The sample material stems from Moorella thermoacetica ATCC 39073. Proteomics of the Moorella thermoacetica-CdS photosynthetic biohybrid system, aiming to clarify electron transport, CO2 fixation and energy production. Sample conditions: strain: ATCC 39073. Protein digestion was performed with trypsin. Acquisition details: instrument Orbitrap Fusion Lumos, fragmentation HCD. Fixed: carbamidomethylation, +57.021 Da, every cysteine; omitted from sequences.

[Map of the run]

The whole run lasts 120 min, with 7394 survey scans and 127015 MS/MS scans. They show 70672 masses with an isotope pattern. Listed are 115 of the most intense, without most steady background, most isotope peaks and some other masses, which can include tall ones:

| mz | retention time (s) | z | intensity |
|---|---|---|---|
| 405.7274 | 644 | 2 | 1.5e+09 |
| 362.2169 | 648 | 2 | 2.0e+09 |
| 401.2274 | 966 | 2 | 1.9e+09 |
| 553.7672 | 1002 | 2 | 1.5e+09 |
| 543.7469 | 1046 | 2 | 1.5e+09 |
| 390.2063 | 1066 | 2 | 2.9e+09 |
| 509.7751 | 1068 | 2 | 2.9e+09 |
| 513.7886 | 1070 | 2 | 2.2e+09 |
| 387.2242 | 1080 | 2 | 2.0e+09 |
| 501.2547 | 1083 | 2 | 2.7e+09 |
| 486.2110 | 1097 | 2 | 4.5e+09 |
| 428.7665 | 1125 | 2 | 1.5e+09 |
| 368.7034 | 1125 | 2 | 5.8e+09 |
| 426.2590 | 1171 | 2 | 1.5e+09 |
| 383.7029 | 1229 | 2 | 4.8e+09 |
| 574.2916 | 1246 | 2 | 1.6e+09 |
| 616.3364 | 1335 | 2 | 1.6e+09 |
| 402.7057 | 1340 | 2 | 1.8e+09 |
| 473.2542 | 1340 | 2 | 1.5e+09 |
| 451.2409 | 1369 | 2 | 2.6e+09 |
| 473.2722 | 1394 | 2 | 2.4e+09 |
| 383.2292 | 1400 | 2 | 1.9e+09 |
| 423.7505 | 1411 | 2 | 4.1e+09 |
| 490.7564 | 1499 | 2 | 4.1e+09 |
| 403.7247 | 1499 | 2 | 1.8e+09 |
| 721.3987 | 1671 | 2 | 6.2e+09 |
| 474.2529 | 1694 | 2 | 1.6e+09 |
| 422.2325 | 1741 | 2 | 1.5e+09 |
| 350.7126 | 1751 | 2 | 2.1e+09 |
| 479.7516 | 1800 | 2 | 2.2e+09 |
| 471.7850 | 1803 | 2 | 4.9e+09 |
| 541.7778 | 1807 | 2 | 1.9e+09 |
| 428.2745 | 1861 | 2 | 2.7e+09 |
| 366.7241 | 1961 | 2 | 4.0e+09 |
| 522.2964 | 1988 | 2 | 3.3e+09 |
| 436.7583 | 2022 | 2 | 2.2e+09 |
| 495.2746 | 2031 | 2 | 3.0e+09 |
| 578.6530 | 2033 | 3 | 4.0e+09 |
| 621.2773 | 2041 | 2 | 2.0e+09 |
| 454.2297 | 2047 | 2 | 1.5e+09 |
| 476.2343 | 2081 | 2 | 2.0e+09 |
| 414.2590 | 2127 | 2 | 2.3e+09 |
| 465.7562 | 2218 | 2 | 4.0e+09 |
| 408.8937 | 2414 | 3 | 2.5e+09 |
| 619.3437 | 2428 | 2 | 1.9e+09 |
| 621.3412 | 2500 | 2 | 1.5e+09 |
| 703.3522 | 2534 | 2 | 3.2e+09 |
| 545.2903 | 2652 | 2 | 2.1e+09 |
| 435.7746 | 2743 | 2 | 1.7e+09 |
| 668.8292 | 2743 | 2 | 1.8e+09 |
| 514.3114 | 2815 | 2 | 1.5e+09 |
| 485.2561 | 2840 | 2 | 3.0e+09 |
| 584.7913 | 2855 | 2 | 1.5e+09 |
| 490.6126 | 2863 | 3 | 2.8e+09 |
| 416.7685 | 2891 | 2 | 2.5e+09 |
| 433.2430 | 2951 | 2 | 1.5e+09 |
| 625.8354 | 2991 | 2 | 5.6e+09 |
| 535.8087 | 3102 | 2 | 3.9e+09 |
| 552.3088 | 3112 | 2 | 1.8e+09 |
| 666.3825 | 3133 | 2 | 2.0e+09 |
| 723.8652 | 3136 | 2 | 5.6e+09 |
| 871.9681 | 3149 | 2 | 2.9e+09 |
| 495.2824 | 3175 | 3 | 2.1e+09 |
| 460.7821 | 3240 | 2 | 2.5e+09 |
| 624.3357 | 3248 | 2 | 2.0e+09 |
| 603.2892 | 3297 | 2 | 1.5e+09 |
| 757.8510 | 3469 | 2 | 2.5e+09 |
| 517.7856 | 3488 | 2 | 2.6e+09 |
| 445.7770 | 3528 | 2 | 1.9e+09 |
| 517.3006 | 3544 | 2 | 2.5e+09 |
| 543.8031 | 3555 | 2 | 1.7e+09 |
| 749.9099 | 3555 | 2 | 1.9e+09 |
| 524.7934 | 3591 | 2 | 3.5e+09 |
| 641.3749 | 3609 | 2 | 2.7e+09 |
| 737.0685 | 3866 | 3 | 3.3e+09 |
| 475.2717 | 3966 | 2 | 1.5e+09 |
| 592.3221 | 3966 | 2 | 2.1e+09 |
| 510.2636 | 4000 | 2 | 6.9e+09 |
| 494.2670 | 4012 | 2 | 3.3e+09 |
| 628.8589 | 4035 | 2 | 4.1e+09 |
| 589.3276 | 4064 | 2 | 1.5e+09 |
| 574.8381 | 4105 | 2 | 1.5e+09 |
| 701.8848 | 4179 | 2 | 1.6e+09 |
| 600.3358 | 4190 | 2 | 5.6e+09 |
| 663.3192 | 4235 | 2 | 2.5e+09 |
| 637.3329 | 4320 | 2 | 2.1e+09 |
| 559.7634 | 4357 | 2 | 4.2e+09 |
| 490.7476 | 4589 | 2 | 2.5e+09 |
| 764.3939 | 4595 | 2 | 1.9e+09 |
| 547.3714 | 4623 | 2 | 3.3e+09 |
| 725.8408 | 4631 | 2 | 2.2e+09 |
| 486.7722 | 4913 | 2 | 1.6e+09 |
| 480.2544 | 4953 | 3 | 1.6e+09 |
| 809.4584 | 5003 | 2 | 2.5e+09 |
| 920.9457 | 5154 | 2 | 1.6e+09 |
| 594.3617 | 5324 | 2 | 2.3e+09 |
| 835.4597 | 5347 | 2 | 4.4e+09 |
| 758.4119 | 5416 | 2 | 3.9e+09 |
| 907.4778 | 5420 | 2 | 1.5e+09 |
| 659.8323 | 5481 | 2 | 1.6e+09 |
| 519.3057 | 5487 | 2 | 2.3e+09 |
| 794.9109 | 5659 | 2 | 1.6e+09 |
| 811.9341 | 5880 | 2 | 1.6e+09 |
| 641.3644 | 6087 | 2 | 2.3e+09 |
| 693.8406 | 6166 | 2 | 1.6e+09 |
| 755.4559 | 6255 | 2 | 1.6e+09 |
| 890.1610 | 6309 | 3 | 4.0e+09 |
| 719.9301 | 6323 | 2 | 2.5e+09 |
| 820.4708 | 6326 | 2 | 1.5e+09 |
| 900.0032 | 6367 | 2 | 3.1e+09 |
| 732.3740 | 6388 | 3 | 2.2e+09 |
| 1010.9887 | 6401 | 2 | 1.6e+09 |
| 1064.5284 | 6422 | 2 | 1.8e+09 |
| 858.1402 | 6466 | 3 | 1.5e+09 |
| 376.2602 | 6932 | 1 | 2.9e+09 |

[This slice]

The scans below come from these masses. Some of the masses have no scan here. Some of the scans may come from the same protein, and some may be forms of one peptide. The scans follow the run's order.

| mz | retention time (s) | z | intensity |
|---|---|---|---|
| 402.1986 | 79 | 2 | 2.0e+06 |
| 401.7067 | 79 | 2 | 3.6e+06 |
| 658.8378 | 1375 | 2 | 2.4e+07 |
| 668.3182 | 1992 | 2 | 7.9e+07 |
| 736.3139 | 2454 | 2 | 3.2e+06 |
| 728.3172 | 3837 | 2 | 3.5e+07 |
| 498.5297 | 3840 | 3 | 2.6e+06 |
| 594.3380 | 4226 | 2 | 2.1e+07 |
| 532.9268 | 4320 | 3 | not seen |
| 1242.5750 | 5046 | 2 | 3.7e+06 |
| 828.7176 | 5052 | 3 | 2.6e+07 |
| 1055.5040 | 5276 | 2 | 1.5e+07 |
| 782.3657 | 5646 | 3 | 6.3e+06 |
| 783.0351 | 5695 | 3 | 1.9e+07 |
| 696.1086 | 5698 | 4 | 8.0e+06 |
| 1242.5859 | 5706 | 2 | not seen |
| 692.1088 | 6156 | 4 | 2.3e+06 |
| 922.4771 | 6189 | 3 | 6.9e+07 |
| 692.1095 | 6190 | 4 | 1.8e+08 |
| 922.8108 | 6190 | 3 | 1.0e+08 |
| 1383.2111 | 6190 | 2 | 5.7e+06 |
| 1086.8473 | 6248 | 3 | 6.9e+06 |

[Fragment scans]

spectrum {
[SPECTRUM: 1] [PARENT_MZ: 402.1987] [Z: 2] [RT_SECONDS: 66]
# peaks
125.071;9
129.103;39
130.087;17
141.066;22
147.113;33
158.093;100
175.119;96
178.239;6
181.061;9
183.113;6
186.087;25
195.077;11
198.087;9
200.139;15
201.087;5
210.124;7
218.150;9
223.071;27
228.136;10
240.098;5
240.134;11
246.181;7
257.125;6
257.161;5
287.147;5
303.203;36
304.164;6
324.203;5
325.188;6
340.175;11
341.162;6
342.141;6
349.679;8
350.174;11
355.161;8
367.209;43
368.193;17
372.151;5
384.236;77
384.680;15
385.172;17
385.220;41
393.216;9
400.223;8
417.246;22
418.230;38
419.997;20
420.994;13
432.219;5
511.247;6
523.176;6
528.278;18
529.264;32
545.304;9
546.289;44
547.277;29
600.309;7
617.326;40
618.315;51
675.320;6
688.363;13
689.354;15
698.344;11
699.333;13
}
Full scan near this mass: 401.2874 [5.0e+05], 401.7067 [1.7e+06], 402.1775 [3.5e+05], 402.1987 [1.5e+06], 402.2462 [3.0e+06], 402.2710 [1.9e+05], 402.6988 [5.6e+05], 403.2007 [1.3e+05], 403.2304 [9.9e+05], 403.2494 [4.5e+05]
Ranked matches:
* NAAEN(deam)GVK - 85%
* N(deam)AAENGVK - 10%
Protein: Ornithine carbamoyltransferase (Moth_1996, Q2RGZ7)
Peaks accounted for (best match):
y1-H2O	129.103
y1-NH3	130.087
y1	147.113
a2	158.093
b2	186.087
b3-NH3	240.098
y2	246.181
b3	257.125
y3	303.203
y4-H2O	400.223
y4	418.230
y5-H2O	529.264
y5	547.277
y6	618.315

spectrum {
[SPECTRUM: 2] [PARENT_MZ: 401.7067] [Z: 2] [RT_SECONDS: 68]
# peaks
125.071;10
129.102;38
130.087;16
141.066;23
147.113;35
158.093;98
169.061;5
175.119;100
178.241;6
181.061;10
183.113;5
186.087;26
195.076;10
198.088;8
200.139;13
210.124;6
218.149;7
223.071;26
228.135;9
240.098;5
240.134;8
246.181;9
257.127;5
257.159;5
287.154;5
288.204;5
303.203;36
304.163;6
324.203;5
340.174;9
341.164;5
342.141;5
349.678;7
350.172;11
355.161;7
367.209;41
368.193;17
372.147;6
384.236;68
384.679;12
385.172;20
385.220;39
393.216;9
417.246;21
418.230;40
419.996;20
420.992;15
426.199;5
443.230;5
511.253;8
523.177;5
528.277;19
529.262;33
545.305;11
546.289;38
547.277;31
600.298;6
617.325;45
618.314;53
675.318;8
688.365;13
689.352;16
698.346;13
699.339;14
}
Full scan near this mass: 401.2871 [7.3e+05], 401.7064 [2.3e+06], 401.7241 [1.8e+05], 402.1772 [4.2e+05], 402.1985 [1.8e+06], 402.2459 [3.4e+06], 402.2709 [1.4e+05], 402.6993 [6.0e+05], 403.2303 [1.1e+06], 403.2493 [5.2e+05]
Compared with scan 1, this peptide measures about 0.98 Da lighter. The peaks in common include scan 1's b2, b3, y1, y2 and y3. Moved by the same mass: scan 1's y4 to 417.246, y5 to 546.289, y6 to 617.325.
Ranked matches:
* NAAENGVK - 99%
Protein: Ornithine carbamoyltransferase (Moth_1996, Q2RGZ7)
Peaks accounted for:
y1-H2O	129.102
y1-NH3	130.087
y1	147.113
a2	158.093
b2-NH3	169.061
b2	186.087
b3-NH3	240.098
y2	246.181
b3	257.127
y3	303.203
y4	417.246
y5-H2O	528.277
y5-NH3	529.262
y5	546.289
y6-NH3	600.298
y6	617.325
y7	688.365

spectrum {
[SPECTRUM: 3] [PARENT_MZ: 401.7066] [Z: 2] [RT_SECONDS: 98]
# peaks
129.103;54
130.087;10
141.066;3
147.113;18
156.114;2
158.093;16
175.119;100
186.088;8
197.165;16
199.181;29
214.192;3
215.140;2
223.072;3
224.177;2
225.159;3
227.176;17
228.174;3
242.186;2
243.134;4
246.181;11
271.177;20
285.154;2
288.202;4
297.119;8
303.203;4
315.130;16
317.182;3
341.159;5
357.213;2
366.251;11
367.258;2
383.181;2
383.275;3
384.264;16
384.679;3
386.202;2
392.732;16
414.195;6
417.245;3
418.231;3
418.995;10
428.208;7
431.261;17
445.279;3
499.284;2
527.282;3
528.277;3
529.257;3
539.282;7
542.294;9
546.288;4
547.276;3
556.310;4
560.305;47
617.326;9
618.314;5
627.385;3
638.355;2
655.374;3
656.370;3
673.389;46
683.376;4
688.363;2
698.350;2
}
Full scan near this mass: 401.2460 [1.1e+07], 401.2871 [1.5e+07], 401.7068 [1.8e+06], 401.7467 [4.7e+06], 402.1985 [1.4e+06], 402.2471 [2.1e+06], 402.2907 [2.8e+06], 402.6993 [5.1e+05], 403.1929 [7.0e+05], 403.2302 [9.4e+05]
Same precursor as scan 2. Shared peaks include scan 2's b2, y1, y2, y3, y4, y5, y6 and y7.
Ranked matches:
* NAAENGVK - 90%
Protein: Ornithine carbamoyltransferase (Moth_1996, Q2RGZ7)
Peaks accounted for:
y1-H2O	129.103
y1-NH3	130.087
y1	147.113
a2	158.093
b2	186.088
y2	246.181
y3	303.203
y4	417.245
y5-H2O	528.277
y5-NH3	529.257
y5	546.288
y6	617.326
y7	688.363
Probably mixed in: KIEGQVK, charge 2, m/z 401.25; its peaks: b2 242.186, y4 431.261, b5 556.310, y5 560.305, b6 655.374, y6 673.389

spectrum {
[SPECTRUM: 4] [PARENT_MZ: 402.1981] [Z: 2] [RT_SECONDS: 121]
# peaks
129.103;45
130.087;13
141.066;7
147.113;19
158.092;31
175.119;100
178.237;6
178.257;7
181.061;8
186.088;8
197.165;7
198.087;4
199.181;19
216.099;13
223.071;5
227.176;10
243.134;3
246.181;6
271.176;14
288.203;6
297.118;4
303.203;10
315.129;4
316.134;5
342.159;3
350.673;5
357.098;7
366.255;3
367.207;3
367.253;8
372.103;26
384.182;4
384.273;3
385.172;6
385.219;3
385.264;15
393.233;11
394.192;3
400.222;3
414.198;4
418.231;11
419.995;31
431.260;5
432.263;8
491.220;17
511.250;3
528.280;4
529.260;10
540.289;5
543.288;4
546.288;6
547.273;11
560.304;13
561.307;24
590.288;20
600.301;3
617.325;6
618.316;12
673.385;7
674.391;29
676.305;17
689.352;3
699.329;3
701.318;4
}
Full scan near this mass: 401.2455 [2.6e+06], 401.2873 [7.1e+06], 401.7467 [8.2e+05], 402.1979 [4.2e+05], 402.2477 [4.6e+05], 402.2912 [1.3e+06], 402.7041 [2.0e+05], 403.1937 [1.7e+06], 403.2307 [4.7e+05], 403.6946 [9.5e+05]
The same precursor as scan 1. The peaks in common include scan 1's b2, y1, y2, y3, y4, y5 and y6.
Ranked matches:
* NAAEN(deam)GVK - 98%
Protein: Ornithine carbamoyltransferase (Moth_1996, Q2RGZ7)
Peaks accounted for:
y1-H2O	129.103
y1-NH3	130.087
y1	147.113
a2	158.092
b2	186.088
y2	246.181
y3	303.203
y4-H2O	400.222
y4	418.231
y5-H2O	529.260
y5	547.273
y6-H2O	600.301
y6	618.316
y7	689.352

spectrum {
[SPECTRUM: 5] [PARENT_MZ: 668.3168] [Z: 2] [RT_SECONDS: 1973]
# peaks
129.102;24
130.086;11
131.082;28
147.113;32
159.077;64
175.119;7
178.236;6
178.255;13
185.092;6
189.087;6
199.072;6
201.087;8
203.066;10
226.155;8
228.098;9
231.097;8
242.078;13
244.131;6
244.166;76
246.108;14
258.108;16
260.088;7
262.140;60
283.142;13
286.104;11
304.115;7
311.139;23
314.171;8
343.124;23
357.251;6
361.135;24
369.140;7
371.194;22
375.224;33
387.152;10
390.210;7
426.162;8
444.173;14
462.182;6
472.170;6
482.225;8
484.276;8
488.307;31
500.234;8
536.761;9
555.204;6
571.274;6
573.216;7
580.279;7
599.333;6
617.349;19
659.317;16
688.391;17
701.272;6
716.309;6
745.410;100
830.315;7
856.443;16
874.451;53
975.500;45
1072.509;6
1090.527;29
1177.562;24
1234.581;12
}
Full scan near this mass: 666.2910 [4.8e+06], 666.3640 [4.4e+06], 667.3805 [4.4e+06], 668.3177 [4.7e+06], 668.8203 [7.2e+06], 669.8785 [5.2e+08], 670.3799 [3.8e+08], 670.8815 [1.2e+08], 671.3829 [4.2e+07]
Ranked matches:
* TGSDTEGAELIDK - 99%
Protein: Ornithine carbamoyltransferase (Moth_1996, Q2RGZ7)
Peaks accounted for:
y1-H2O	129.102
y1-NH3	130.086
a2	131.082
y1	147.113
b2	159.077
int(AE)	201.087
int(SD)	203.066
b3-H2O	228.098
int(TE)	231.097
int(GSD-H2O)	242.078
y2-H2O	244.131
b3	246.108
int(EGA)	258.108
int(GSD)	260.088
y2	262.140
int(SDT-H2O)	286.104
int(SDT)	304.115
int(AEL)	314.171
b4-H2O	343.124
b4	361.135
int(GAEL)	371.194
y3	375.224
int(EGAE)	387.152
b5-H2O	444.173
b5	462.182
y4	488.307
y10-H2O++	536.761
b6-H2O	573.216
y11-H2O++	580.279
y5	617.349
precursor-H2O++	659.317
y6	688.391
b8-H2O	701.272
y7	745.410
b9-H2O	830.315
y8-H2O	856.443
y8	874.451
y9	975.500
y10-H2O	1072.509
y10	1090.527
y11	1177.562
y12	1234.581

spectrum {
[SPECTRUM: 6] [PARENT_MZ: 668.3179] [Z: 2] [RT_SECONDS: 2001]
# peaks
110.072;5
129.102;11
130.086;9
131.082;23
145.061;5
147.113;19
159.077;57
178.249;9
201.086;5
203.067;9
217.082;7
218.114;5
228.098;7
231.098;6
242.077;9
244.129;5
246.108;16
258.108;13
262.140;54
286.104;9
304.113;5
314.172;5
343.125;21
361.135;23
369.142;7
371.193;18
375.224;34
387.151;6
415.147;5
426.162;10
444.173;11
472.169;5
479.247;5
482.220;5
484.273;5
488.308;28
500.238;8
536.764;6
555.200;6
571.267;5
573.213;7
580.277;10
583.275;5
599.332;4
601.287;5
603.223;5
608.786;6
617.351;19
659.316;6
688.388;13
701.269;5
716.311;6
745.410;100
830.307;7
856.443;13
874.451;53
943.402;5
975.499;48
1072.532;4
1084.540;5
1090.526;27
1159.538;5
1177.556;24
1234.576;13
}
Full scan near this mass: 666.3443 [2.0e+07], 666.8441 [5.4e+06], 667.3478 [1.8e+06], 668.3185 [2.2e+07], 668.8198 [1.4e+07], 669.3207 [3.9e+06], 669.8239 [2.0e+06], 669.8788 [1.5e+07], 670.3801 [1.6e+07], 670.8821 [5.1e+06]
The same precursor as scan 5 and at about the same time. The peaks in common include scan 5's y5, y6, y7, y8, y9, y10, y11 and y12.
Ranked matches:
* TGSDTEGAELIDK - 99%
Protein: Ornithine carbamoyltransferase (Moth_1996, Q2RGZ7)
Peaks accounted for:
y1-H2O	129.102
y1-NH3	130.086
a2	131.082
int(GS)	145.061
y1	147.113
b2	159.077
int(AE)	201.086
int(SD)	203.067
int(DT)	217.082
a3	218.114
b3-H2O	228.098
int(TE)	231.098
y2-H2O	244.129
b3	246.108
int(EGA)	258.108
y2	262.140
int(SDT-H2O)	286.104
int(SDT)	304.113
int(AEL)	314.172
b4-H2O	343.125
b4	361.135
int(GAEL)	371.193
y3	375.224
int(EGAE)	387.151
b5-H2O	444.173
y9-H2O++	479.247
y4	488.308
y10-H2O++	536.764
b6-H2O	573.213
y11-H2O++	580.277
y12-H2O++	608.786
y5	617.351
precursor-H2O++	659.316
y6	688.388
b8-H2O	701.269
y7	745.410
y8-H2O	856.443
y8	874.451
b10-H2O	943.402
y9	975.499
y10	1090.526
y11-H2O	1159.538
y11	1177.556
y12	1234.576

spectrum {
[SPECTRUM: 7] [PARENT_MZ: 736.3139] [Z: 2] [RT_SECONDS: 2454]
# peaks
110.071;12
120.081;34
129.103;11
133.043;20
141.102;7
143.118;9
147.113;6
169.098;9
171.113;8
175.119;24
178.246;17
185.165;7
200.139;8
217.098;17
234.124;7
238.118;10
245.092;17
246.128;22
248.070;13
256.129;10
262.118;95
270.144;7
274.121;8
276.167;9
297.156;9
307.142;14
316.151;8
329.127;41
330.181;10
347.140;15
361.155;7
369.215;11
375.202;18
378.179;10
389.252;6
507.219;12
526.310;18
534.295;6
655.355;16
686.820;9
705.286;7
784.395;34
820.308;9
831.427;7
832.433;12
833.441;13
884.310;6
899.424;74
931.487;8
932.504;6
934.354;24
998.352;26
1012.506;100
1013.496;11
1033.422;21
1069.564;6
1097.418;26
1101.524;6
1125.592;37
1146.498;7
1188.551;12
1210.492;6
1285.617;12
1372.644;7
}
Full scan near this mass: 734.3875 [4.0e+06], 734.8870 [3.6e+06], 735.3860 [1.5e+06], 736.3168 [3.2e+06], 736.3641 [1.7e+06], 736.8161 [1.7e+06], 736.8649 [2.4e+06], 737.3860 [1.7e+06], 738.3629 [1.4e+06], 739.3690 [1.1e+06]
Ranked matches:
* FNIVNDM(ox)DEACK - 99%
Protein: Ornithine carbamoyltransferase (Moth_1996, Q2RGZ7)
Peaks accounted for:
imm F	120.081
y1-H2O	129.103
imm C(cam)	133.043
y1	147.113
a2	234.124
b2-NH3	245.092
b2	262.118
y2	307.142
y3-NH3	361.155
b3	375.202
y3	378.179
y4	507.219
y6-CH4SO	705.286
y7-CH4SO	820.308
y7	884.310
y8-CH4SO	934.354
y8	998.352
y9-CH4SO	1033.422
y9	1097.418
y10-CH4SO	1146.498
y10	1210.492
Probably mixed in: VSCIIDEEHLTR, charge 2, m/z 736.36; its peaks: y1 175.119, y2 276.167, b3 347.140, y3 389.252, y4 526.310, y6 784.395, y7 899.424, y8 1012.506, y9 1125.592, y10 1285.617, y11 1372.644

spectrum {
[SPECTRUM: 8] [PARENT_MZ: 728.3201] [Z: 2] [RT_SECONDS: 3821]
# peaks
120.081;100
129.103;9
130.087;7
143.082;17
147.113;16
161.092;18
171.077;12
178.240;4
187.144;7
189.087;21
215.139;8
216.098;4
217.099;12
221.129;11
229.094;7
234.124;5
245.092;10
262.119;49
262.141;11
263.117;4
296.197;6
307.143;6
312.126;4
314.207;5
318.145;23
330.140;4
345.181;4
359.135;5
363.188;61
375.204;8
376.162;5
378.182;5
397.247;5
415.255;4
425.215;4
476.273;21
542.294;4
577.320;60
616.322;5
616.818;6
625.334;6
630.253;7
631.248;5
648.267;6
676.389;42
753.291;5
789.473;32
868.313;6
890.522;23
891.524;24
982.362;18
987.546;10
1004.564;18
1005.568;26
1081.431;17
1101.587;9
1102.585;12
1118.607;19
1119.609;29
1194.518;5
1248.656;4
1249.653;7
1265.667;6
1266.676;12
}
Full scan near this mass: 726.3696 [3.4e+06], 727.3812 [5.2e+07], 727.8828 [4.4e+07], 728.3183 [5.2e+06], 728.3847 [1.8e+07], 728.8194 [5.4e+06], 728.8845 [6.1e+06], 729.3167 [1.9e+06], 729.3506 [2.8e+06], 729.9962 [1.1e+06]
Against scan 7, this peptide measures about 15.99 Da lighter. Recurring here: scan 7's b2, b3, y1, y2 and y3. Shifted by that mass: that scan's y7 to 868.313, y8 to 982.362, y9 to 1081.431, y10 to 1194.518.
Ranked matches:
* FNIVNDMDEACK - 99%
Protein: Ornithine carbamoyltransferase (Moth_1996, Q2RGZ7)
Peaks accounted for:
imm F	120.081
y1-H2O	129.103
y1-NH3	130.087
y1	147.113
a2	234.124
b2-NH3	245.092
b2	262.119
y2	307.143
b3	375.204
y3	378.182
y6	753.291
y7	868.313
y8	982.362
y9	1081.431
y10	1194.518
Probably mixed in: STFNNTLVTITDK, charge 2, m/z 727.38; its peaks: b2 189.087, y2 262.141, y3 363.188, y4 476.273, y5 577.320, y6 676.389, y7 789.473, y8 890.522, y9 1004.564, y10 1118.607

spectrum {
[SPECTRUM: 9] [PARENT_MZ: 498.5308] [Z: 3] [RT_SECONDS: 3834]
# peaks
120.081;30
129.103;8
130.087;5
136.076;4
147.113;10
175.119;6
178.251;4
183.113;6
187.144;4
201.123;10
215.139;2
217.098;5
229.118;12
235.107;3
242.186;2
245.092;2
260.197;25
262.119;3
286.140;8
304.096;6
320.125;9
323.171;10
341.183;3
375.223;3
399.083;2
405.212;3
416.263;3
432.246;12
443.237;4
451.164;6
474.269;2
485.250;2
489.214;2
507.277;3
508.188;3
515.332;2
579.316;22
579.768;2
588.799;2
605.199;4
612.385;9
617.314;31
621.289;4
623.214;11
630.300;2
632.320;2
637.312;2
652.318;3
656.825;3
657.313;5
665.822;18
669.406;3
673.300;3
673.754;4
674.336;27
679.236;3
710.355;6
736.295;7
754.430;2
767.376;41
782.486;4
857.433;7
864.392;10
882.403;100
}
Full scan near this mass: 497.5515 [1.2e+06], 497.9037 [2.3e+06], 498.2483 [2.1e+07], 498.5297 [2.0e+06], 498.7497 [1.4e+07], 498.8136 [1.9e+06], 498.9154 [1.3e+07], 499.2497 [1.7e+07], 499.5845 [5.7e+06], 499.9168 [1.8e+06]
Ranked matches:
* FNIVNDMDEACK with a potassium ion in place of a proton (+37.956 Da) (unlocalised) - 40%
Protein: Ornithine carbamoyltransferase (Moth_1996, Q2RGZ7), if the peptide is right
Peaks accounted for:
imm F	120.081
y1-H2O	129.103
y1-NH3	130.087
y1	147.113
b2-NH3	245.092
b2	262.119
b4	474.269
y4-H2O	489.214
y11++	673.754

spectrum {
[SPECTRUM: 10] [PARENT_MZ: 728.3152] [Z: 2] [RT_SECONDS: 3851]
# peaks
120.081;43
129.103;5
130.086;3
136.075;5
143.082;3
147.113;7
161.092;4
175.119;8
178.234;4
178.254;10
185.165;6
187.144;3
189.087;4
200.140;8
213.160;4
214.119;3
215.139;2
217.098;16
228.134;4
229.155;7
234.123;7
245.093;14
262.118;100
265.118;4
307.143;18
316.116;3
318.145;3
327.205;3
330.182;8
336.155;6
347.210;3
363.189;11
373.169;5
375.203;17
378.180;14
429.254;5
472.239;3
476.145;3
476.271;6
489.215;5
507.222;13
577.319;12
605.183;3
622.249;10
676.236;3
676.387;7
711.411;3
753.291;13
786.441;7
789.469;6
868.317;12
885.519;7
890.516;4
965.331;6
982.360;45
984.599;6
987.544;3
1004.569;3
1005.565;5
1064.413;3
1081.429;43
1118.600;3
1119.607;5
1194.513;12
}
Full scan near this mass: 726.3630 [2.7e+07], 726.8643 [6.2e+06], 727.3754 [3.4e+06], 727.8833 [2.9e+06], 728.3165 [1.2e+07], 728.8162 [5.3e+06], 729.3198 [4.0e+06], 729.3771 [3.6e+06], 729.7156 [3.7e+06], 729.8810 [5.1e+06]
Same precursor as scan 8 and at about the same time. The peaks in common include that scan's y1, y2, y3, y6, y7, y8, y9 and y10.
Ranked matches:
* FNIVNDMDEACK - 99%
Protein: Ornithine carbamoyltransferase (Moth_1996, Q2RGZ7)
Peaks accounted for:
imm F	120.081
y1-H2O	129.103
y1-NH3	130.086
y1	147.113
int(IV-CO)	185.165
int(NI-CO)	200.140
int(IV)	213.160
int(VN)	214.119
int(NI)	228.134
a2	234.123
b2-NH3	245.093
b2	262.118
y2	307.143
int(DEA)	316.116
int(NIV)	327.205
a3	347.210
b3	375.203
y3	378.180
int(NDMD)	476.145
y4-H2O	489.215
y4	507.222
y5	622.249
y6	753.291
y7	868.317
y8-NH3	965.331
y8	982.360
y9	1081.429
y10	1194.513
Probably mixed in: STFNNTLVTITDK, charge 2, m/z 727.38; its peaks: b2 189.087, b3 336.155, y3 363.189, y4 476.271, y5 577.319, y6 676.387, y7 789.469, y8 890.516, y9 1004.569, y10 1118.600

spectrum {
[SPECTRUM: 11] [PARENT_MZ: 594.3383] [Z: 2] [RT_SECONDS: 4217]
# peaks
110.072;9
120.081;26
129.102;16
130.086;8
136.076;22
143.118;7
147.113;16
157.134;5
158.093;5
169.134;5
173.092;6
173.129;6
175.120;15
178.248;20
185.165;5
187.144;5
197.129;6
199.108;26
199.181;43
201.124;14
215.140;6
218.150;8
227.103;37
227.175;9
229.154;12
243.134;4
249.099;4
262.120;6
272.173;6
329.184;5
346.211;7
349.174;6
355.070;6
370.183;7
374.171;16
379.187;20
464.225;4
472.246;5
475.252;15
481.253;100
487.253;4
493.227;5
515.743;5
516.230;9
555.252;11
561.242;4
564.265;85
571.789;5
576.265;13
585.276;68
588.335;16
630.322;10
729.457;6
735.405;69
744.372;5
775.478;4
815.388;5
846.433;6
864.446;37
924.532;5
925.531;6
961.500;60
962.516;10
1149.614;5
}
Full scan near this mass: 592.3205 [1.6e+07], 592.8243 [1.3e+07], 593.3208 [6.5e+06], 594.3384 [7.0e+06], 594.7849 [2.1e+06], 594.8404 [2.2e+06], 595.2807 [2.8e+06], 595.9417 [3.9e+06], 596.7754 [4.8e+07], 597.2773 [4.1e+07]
Ranked matches:
* LLPEFIEQAK - 99%
Protein: Ornithine carbamoyltransferase (Moth_1996, Q2RGZ7)
Peaks accounted for:
imm F	120.081
y1-H2O	129.102
y1-NH3	130.086
y1	147.113
int(PE-CO)	199.108
a2	199.181
y2-NH3	201.124
int(IE-CO)	215.140
y2	218.150
int(PE)	227.103
b2	227.175
int(IE)	243.134
y3-NH3	329.184
y3	346.211
int(PEF)	374.171
y8-H2O++	472.246
y4	475.252
y8++	481.253
int(LPEF)	487.253
y5	588.335
y6	735.405
y7-H2O	846.433
y7	864.446
y8	961.500

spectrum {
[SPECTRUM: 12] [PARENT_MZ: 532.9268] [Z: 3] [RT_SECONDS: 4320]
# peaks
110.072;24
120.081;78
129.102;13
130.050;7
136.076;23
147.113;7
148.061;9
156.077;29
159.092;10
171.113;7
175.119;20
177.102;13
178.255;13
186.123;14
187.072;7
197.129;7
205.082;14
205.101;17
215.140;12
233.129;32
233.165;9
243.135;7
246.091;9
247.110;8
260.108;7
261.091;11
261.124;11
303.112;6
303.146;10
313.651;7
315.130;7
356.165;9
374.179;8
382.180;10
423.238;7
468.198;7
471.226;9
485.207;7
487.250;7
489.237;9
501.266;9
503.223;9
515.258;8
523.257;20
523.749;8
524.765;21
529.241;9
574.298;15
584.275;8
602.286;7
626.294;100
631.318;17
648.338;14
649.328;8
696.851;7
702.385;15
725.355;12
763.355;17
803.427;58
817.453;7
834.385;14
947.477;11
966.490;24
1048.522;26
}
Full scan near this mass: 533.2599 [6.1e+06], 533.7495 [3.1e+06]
Ranked matches:
* FGMNVTLAHPPEFH - 99%
Protein: Ornithine carbamoyltransferase (Moth_1996, Q2RGZ7)
Peaks accounted for:
imm H	110.072
imm F	120.081
y1	156.077
a2	177.102
int(TL-H2O)	197.129
int(TL)	215.140
int(MN)	246.091
int(GMN)	303.112
y2	303.146
y5++	313.651
y6++	382.180
int(TLAH)	423.238
int(PPEF)	471.226
y9++	524.765
y4	529.241
y10++	574.298
y5	626.294
y11++	631.318
y13++	725.355
y6	763.355
y7	834.385
y8	947.477
y9	1048.522

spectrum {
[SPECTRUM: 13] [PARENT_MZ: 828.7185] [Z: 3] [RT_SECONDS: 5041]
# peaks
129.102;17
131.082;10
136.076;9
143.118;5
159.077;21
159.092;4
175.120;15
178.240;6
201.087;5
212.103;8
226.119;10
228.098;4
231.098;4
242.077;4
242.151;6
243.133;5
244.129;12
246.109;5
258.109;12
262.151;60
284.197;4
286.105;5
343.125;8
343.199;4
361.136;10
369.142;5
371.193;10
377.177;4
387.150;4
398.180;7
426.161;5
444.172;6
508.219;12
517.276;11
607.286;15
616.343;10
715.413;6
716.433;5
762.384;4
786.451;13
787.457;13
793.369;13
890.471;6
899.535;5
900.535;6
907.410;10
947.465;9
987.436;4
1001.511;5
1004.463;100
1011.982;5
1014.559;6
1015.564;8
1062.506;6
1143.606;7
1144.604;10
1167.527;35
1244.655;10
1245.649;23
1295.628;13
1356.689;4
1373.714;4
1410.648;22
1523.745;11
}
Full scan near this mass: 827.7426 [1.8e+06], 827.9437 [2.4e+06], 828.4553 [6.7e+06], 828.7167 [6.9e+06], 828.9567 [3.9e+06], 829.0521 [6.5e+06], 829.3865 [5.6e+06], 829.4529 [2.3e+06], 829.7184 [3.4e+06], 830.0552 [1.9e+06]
Compared with scan 6, the neutral mass is about 1148.51 Da heavier. Recurring here: scan 6's b2, b3 and b4. Moved by the same mass: that scan's y1 to 1295.628 (y10 here), y2 to 1410.648 (y11 here), y3 to 1523.745 (y12 here).
Ranked matches:
* TGSDTEGAELIDKYPNWVMDSR - 99%
Protein: Ornithine carbamoyltransferase (Moth_1996, Q2RGZ7)
Peaks accounted for:
a2	131.082
imm Y	136.076
b2	159.077
imm W	159.092
y1	175.120
int(AE)	201.087
int(PN)	212.103
b3-H2O	228.098
int(TE)	231.098
int(EL)	243.133
int(DK)	244.129
b3	246.109
int(EGA)	258.109
y2	262.151
b4-H2O	343.125
b4	361.136
int(GAEL)	371.193
y3	377.177
int(EGAE)	387.150
int(PNW)	398.180
b5-H2O	444.172
y4	508.219
y5	607.286
y6	793.369
y7	907.410
y16++	947.465
y8-NH3	987.436
y8	1004.463
y17++	1011.982
y18++	1062.506
y9	1167.527
y10	1295.628
y11	1410.648
y12	1523.745

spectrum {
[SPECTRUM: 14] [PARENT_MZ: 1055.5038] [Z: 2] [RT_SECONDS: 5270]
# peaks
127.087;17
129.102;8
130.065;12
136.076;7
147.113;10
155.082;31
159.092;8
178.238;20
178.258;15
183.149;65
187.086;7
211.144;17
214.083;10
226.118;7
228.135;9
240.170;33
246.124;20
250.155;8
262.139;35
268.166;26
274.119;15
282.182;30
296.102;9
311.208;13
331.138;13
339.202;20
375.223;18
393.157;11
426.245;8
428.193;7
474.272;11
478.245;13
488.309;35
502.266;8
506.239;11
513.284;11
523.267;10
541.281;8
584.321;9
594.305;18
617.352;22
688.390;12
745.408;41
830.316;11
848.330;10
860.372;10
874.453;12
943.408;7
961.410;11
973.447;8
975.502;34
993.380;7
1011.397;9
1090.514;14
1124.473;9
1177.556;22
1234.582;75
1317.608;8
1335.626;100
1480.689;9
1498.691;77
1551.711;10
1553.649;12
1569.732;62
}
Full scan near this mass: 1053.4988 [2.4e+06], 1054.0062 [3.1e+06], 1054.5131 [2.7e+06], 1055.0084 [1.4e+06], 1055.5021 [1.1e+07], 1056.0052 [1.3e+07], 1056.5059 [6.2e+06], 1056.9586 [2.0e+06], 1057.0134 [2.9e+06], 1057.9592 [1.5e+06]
Against scan 6, this peptide measures about 774.37 Da heavier. The peaks in common include that scan's y5, y6, y7, y8, y9, y10, y11 and y12.
Ranked matches:
* SWGPIAYTGSDTEGAELIDK - 99%
Protein: Ornithine carbamoyltransferase (Moth_1996, Q2RGZ7)
Peaks accounted for:
int(GP-CO)	127.087
y1-H2O	129.102
imm Y	136.076
y1	147.113
int(GP)	155.082
imm W	159.092
int(PI-CO)	183.149
int(PI)	211.144
a2	246.124
y2	262.139
int(GPI)	268.166
b2	274.119
int(PIA)	282.182
b3	331.138
int(GPIA)	339.202
y3	375.223
b4	428.193
y4	488.309
a5	513.284
b5-H2O	523.267
b5	541.281
b6-H2O	594.305
y5	617.352
y6	688.390
y7	745.408
y8	874.453
y9	975.502
y10	1090.514
y11	1177.556
y12	1234.582
y13-H2O	1317.608
y13	1335.626
y14-H2O	1480.689
y14	1498.691
y15-H2O	1551.711
y15	1569.732

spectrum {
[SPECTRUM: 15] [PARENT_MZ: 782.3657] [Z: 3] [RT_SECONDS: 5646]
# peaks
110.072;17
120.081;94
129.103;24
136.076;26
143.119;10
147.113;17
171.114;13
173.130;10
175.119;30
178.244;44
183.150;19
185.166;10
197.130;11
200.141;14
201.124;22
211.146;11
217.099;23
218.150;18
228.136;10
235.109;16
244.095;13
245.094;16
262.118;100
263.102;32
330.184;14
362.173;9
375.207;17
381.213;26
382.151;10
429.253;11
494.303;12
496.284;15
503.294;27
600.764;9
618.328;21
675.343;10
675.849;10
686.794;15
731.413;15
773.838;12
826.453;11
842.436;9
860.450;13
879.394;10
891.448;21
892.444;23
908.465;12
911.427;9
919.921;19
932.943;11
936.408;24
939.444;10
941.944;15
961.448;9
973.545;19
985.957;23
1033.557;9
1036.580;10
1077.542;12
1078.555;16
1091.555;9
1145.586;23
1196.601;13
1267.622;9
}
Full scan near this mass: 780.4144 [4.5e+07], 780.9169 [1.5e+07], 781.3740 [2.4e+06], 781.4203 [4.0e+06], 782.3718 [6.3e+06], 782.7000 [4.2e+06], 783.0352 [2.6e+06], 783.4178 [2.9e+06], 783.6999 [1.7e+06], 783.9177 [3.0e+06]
Against scan 8, this peptide measures about 889.45 Da heavier. Recurring here: scan 8's b2, b3 and y1. Shifted by that mass: that scan's y2 to 1196.601 (y10 here), y3 to 1267.622 (y11 here).
Ranked matches:
* FNIVNDMDEACKDADIIYAK - 99%
Protein: Ornithine carbamoyltransferase (Moth_1996, Q2RGZ7)
Peaks accounted for:
imm F	120.081
y1-H2O	129.103
imm Y	136.076
y1	147.113
y2-H2O	200.141
y2-NH3	201.124
y2	218.150
int(NI)	228.136
int(YA)	235.109
b2-NH3	245.094
b2	262.118
b3	375.207
y3	381.213
y4	494.303
y15++	879.394
y8-NH3	891.448
y8-NH3 13C	892.444
y8	908.465
y16++	936.408
y17++	985.957
y9	1036.580
y10	1196.601
y11	1267.622

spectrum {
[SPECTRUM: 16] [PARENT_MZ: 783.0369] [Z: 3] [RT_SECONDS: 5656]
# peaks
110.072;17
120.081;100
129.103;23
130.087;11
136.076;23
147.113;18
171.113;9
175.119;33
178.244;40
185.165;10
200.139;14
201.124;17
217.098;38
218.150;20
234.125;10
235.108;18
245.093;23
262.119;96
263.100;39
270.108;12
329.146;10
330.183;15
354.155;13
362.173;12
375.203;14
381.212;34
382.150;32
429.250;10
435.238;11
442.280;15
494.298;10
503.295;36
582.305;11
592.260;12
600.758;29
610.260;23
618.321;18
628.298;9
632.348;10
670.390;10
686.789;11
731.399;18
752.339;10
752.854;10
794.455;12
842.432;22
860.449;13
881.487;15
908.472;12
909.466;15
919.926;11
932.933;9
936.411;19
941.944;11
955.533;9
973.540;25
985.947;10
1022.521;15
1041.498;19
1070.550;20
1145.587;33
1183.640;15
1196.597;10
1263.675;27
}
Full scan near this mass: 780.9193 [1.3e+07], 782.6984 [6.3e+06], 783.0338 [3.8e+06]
Ranked matches:
* FNIVNDMDEACKDADIIYAK at M+2 - 90%
Protein: Ornithine carbamoyltransferase (Moth_1996, Q2RGZ7)
Peaks accounted for:
imm F	120.081
y1-H2O	129.103
y1-NH3	130.087
imm Y	136.076
y1	147.113
y2-H2O	200.139
y2-NH3	201.124
y2	218.150
a2	234.125
b2-NH3	245.093
b2	262.119
int(VND)	329.146
b3	375.203
y3	381.212
y4	494.298
y8	908.472
y16++	936.411
y17++	985.947
y10	1196.597

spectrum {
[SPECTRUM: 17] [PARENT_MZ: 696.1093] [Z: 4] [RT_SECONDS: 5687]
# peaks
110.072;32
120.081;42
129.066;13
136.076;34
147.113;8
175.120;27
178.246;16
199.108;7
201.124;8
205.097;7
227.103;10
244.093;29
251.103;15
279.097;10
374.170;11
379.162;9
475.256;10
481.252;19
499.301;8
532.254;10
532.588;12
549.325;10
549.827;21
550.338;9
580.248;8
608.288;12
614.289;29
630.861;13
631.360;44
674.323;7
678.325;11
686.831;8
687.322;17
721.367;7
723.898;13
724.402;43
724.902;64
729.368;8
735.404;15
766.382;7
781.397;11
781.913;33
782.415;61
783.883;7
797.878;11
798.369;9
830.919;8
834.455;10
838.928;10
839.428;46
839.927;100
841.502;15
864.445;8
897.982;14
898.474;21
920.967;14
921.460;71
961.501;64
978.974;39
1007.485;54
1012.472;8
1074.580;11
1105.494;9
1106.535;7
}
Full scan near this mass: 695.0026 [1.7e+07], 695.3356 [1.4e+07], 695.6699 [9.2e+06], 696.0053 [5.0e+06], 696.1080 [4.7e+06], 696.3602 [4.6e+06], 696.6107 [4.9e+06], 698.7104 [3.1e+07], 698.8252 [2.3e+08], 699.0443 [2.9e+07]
Compared with scan 11, the neutral mass is about 1593.75 Da heavier. Recurring here: that scan's y1, y4, y6, y7, y8 and y8++.
Ranked matches:
* FGM(ox)NVTLAHPPEFHLLPEFIEQAK - 90%
Protein: Ornithine carbamoyltransferase (Moth_1996, Q2RGZ7)
Peaks accounted for:
imm H	110.072
imm F	120.081
y1	147.113
y2-NH3	201.124
b2	205.097
y4	475.256
y8++	481.252
b14+++	532.254
b14+++ 13C	532.588
y6	735.404
b14++	797.878
y7	864.445
y15++	897.982
y8	961.501
y9	1074.580

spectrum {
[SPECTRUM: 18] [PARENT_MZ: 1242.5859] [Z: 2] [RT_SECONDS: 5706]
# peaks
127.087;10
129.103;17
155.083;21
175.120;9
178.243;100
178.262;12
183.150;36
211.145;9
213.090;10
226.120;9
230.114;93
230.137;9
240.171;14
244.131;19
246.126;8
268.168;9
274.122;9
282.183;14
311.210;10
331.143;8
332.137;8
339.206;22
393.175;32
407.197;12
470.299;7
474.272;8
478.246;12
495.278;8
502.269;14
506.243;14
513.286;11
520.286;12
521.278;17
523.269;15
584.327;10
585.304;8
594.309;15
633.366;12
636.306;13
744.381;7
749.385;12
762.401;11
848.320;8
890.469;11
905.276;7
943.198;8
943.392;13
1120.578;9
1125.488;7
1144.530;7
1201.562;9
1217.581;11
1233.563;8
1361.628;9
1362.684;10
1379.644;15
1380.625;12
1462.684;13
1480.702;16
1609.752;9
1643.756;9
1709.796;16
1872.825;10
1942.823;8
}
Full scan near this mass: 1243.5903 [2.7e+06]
Against scan 14, this peptide measures about 374.16 Da heavier. Shared peaks include that scan's b2 and b3. Moved by the same mass: scan 14's y1 to 521.278 (y4 here), y2 to 636.306 (y5 here), y3 to 749.385 (y6 here), y13 to 1709.796 (y16 here), y14 to 1872.825 (y17 here).
Ranked matches:
* SWGPIAYTGSDTEGAELIDKYPN - 90%
Protein: Ornithine carbamoyltransferase (Moth_1996, Q2RGZ7)
Peaks accounted for:
y2-NH3	213.090
y2	230.114
a2	246.126
int(GPI)	268.168
b2	274.122
int(PIA)	282.183
b3	331.143
int(GPIA)	339.206
y3	393.175
int(DKY)	407.197
int(LIDK)	470.299
y4	521.278
b5-H2O	523.269
b6-H2O	594.309
y5	636.306
y6	749.385
precursor-H2O++	1233.563
y16	1709.796
y17	1872.825

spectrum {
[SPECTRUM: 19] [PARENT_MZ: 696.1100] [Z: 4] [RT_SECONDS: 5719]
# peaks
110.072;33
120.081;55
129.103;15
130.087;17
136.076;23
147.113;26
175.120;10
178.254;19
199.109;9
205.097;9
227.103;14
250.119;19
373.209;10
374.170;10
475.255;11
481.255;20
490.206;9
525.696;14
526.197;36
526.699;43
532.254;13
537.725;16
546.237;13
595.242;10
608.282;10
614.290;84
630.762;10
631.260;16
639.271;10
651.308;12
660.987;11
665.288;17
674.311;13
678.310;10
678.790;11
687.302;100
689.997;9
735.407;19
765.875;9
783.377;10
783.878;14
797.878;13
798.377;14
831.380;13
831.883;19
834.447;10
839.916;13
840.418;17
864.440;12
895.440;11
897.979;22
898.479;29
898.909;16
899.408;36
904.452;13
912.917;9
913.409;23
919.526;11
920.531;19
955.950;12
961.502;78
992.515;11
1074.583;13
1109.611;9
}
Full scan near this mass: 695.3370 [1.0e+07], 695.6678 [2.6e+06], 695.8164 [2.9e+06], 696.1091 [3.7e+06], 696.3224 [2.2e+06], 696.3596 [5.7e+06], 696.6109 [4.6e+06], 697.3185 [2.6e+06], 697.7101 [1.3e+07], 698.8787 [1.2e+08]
Same precursor as scan 17. Shared peaks include that scan's y1, y4, y6, y7, y8, y8++, y9 and y15++.
Ranked matches:
* FGM(ox)NVTLAHPPEFHLLPEFIEQAK - 90%
Protein: Ornithine carbamoyltransferase (Moth_1996, Q2RGZ7)
Peaks accounted for:
imm H	110.072
imm F	120.081
y1-H2O	129.103
y1-NH3	130.087
y1	147.113
b2	205.097
int(PEF)	374.170
y4	475.255
y8++	481.255
b14+++	532.254
int(PPEFH)	608.282
y6	735.407
b14++	797.878
b14++ 13C	798.377
y7	864.440
y15++	897.979
y15++ 13C	898.479
y8	961.502
y9	1074.583

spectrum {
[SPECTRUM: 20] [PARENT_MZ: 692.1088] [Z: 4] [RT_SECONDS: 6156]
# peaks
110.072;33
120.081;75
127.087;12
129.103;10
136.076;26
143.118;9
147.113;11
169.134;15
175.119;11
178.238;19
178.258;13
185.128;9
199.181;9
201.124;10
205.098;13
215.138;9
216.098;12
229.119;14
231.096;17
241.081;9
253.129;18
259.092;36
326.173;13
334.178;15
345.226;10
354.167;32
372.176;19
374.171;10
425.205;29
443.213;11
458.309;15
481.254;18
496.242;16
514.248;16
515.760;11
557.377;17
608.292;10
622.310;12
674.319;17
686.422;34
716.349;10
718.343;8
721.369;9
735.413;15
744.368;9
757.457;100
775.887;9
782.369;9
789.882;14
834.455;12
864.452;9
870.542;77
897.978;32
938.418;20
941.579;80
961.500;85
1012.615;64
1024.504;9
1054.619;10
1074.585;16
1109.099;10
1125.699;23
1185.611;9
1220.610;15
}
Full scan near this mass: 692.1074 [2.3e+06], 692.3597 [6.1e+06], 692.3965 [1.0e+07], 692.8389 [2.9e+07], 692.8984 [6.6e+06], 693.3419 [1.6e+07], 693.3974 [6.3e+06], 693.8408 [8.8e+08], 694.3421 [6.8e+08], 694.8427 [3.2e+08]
Compared with scan 17, this peptide measures about 16.00 Da lighter. The peaks in common include that scan's b2, y1, y6, y7, y8, y8++, y9 and y15++. Shifted by that mass, divided by the ion's charge: scan 17's b14++ to 789.882.
Ranked matches:
* FGMNVTLAHPPEFHLLPEFIEQAK - 90%
Protein: Ornithine carbamoyltransferase (Moth_1996, Q2RGZ7)
Peaks accounted for:
imm H	110.072
imm F	120.081
y1-H2O	129.103
y1	147.113
y2-NH3	201.124
b2	205.098
int(PEF)	374.171
y8++	481.254
int(PPEFHL)	721.369
y6	735.413
b14++	789.882
y7	864.452
y15++	897.978
y8	961.500
y9	1074.585
y19++	1109.099
Probably mixed in: EELAALAEVIVAR, charge 2, m/z 692.40; its peaks: y1 175.119, b2 259.092, y3 345.226, b3 372.176, b4 443.213, y4 458.309, y5 557.377, y6 686.422, y7 757.457, y8 870.542, y9 941.579, y10 1012.615, y11 1125.699

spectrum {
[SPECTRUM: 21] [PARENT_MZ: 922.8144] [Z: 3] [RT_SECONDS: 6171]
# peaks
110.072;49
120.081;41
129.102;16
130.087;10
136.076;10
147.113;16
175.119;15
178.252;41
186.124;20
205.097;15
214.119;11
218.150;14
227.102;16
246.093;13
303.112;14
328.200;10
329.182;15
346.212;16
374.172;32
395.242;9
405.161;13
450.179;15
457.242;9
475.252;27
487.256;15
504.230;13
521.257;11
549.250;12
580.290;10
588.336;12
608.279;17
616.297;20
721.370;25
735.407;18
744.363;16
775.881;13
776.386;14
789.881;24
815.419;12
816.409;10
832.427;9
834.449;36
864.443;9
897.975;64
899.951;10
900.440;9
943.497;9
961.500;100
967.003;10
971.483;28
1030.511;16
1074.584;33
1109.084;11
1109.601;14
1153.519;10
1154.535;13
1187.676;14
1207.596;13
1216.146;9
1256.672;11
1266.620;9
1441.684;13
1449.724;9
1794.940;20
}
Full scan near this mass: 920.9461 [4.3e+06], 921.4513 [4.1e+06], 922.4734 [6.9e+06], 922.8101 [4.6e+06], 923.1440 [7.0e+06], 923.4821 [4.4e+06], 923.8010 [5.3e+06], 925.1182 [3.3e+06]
Ranked matches:
* FGMNVTLAHPPEFHLLPEFIEQAK at M+1 - 99%
Protein: Ornithine carbamoyltransferase (Moth_1996, Q2RGZ7)
Peaks accounted for:
imm H	110.072
imm F	120.081
y1-H2O	129.102
y1-NH3	130.087
y1	147.113
int(NV-CO)	186.124
b2	205.097
int(NV)	214.119
y2	218.150
int(PE)	227.102
int(MN)	246.093
int(GMN)	303.112
y3-H2O	328.200
y3-NH3	329.182
y3	346.212
int(PEF)	374.172
b4	450.179
y4-H2O	457.242
y4	475.252
int(LPEF)	487.256
a5	521.257
b5	549.250
y5	588.336
int(PPEFH)	608.279
int(PEFIE)	616.297
int(PPEFHL)	721.370
y6	735.407
int(PEFIEQ)	744.363
b14++	789.881
b8-H2O	816.409
y7	864.443
y15++	897.975
y8-H2O	943.497
y8	961.500
b9	971.483
y9	1074.584
y19++	1109.084
y10	1187.676
b13	1441.684
y15	1794.940

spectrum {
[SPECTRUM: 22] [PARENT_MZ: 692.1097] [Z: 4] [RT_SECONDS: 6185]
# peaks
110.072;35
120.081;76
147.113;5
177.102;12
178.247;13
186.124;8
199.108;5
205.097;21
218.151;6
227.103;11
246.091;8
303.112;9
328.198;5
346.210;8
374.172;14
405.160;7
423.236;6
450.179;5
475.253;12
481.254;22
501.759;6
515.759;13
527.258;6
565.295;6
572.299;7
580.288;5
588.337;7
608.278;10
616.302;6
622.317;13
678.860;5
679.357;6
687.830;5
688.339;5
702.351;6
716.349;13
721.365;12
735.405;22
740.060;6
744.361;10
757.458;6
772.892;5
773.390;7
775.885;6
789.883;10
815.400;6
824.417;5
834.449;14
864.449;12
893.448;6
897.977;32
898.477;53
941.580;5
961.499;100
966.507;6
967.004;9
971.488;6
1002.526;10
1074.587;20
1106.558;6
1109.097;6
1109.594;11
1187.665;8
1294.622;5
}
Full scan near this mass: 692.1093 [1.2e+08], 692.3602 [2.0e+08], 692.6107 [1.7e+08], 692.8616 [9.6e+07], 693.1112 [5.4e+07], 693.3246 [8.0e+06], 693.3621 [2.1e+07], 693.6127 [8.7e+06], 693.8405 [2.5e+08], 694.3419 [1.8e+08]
The same precursor as scan 20 and at about the same time. Recurring here: scan 20's y1, y6, y7, y8, y8++, y9, y15++ and y19++.
Ranked matches:
* FGMNVTLAHPPEFHLLPEFIEQAK - 99%
Protein: Ornithine carbamoyltransferase (Moth_1996, Q2RGZ7)
Peaks accounted for:
imm H	110.072
imm F	120.081
y1	147.113
a2	177.102
int(PE-CO)	199.108
b2	205.097
y2	218.151
int(PE)	227.103
int(MN)	246.091
int(GMN)	303.112
y3-H2O	328.198
y3	346.210
int(PEF)	374.172
int(TLAH)	423.236
b4	450.179
y4	475.253
y8++	481.254
y5	588.337
int(PEFIE)	616.302
int(PPEFHL)	721.365
y6	735.405
int(PEFIEQ)	744.361
b14++	789.883
y7	864.449
y15++	897.977
y15++ 13C	898.477
y8	961.499
y16++	966.507
y16++ 13C	967.004
b9	971.488
y9	1074.587
y19++	1109.097
y19++ 13C	1109.594
y10	1187.665
b12	1294.622

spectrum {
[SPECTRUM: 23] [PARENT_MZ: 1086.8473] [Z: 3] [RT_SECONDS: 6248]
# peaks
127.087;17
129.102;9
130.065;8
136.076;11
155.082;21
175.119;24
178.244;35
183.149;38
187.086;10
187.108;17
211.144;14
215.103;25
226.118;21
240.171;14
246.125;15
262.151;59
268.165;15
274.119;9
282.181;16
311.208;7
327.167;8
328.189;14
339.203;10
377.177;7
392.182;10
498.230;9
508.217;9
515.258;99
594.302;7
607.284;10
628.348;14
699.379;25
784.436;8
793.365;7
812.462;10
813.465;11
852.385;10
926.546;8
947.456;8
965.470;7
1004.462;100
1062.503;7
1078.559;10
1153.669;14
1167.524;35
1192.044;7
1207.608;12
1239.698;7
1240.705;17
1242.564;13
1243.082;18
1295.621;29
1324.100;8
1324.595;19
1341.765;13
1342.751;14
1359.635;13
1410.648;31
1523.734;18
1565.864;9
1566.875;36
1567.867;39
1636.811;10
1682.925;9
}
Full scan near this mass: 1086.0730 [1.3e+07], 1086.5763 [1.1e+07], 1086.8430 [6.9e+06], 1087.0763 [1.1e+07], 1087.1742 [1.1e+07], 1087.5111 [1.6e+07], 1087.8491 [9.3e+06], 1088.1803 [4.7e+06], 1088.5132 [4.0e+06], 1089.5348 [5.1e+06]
Relative to scan 18, this peptide measures about 774.36 Da heavier. Shared peaks include scan 18's b2. Shifted by that mass: that scan's y2 to 1004.462 (y8 here), y3 to 1167.524 (y9 here), y4 to 1295.621 (y10 here), y5 to 1410.648 (y11 here), y6 to 1523.734 (y12 here).
Ranked matches:
* SWGPIAYTGSDTEGAELIDKYPNWVMDSR - 90%
Protein: Ornithine carbamoyltransferase (Moth_1996, Q2RGZ7)
Peaks accounted for:
imm Y	136.076
y1	175.119
a2	246.125
y2	262.151
int(GPI)	268.165
b2	274.119
int(PIA)	282.181
int(GPIA)	339.203
y3	377.177
y4	508.217
b6-H2O	594.302
y5	607.284
y6	793.365
y16++	947.456
y8	1004.462
y18++	1062.503
y9	1167.524
y21++	1192.044
y22++	1242.564
y10	1295.621
y23++	1324.100
y23++ 13C	1324.595
y24++	1359.635
y11	1410.648
y12	1523.734
y13	1636.811
Probably mixed in: DVLYDPQTSGGLLIAIPQDR, charge 2, m/z 1086.08; its peaks: b2 215.103, b3 328.189, y4 515.258, y6 699.379, y7 812.462, y12 1239.698, y15 1565.864

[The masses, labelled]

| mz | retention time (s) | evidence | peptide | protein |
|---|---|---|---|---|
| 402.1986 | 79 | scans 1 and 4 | NAAEN(deam)GVK | Ornithine carbamoyltransferase (Q2RGZ7) |
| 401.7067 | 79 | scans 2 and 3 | NAAENGVK | Ornithine carbamoyltransferase (Q2RGZ7) |
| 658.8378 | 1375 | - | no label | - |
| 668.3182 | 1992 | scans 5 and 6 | TGSDTEGAELIDK | Ornithine carbamoyltransferase (Q2RGZ7) |
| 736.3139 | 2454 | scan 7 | FNIVNDM(ox)DEACK | Ornithine carbamoyltransferase (Q2RGZ7) |
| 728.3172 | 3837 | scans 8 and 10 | FNIVNDMDEACK | Ornithine carbamoyltransferase (Q2RGZ7) |
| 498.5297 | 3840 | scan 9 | FNIVNDMDEACK, carrying a potassium ion in place of a proton (+37.956 Da) at an undetermined site (only a guess) | Ornithine carbamoyltransferase (Q2RGZ7), if the peptide is right |
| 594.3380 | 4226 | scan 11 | LLPEFIEQAK | Ornithine carbamoyltransferase (Q2RGZ7) |
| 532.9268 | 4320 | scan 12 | FGMNVTLAHPPEFH | Ornithine carbamoyltransferase (Q2RGZ7) |
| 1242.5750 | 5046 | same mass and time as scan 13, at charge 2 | TGSDTEGAELIDKYPNWVMDSR | Ornithine carbamoyltransferase (Q2RGZ7) |
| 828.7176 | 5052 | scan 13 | TGSDTEGAELIDKYPNWVMDSR | Ornithine carbamoyltransferase (Q2RGZ7) |
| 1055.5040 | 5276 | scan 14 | SWGPIAYTGSDTEGAELIDK | Ornithine carbamoyltransferase (Q2RGZ7) |
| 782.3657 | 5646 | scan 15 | FNIVNDMDEACKDADIIYAK | Ornithine carbamoyltransferase (Q2RGZ7) |
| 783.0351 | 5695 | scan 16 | FNIVNDMDEACKDADIIYAK at M+2 | Ornithine carbamoyltransferase (Q2RGZ7) |
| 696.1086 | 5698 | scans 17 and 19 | FGM(ox)NVTLAHPPEFHLLPEFIEQAK | Ornithine carbamoyltransferase (Q2RGZ7) |
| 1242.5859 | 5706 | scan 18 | SWGPIAYTGSDTEGAELIDKYPN | Ornithine carbamoyltransferase (Q2RGZ7) |
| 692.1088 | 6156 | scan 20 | FGMNVTLAHPPEFHLLPEFIEQAK | Ornithine carbamoyltransferase (Q2RGZ7) |
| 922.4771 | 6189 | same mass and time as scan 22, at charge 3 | FGMNVTLAHPPEFHLLPEFIEQAK | Ornithine carbamoyltransferase (Q2RGZ7) |
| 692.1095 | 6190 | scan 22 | FGMNVTLAHPPEFHLLPEFIEQAK | Ornithine carbamoyltransferase (Q2RGZ7) |
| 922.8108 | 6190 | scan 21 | FGMNVTLAHPPEFHLLPEFIEQAK at M+1 | Ornithine carbamoyltransferase (Q2RGZ7) |
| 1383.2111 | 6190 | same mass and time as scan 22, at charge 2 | FGMNVTLAHPPEFHLLPEFIEQAK | Ornithine carbamoyltransferase (Q2RGZ7) |
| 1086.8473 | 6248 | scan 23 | SWGPIAYTGSDTEGAELIDKYPNWVMDSR | Ornithine carbamoyltransferase (Q2RGZ7) |

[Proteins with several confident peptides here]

- Scans 1, 2, 3, 4, 5, 6, 7, 8, 10, 11, 12, 13, 14, 15, 16, 17, 18, 19, 20, 21, 22 and 23: 11 peptides of Ornithine carbamoyltransferase (Moth_1996, Q2RGZ7). These scans cover residues 190-213 and 215-271 of its 326 residues. Scan 9 may belong here too.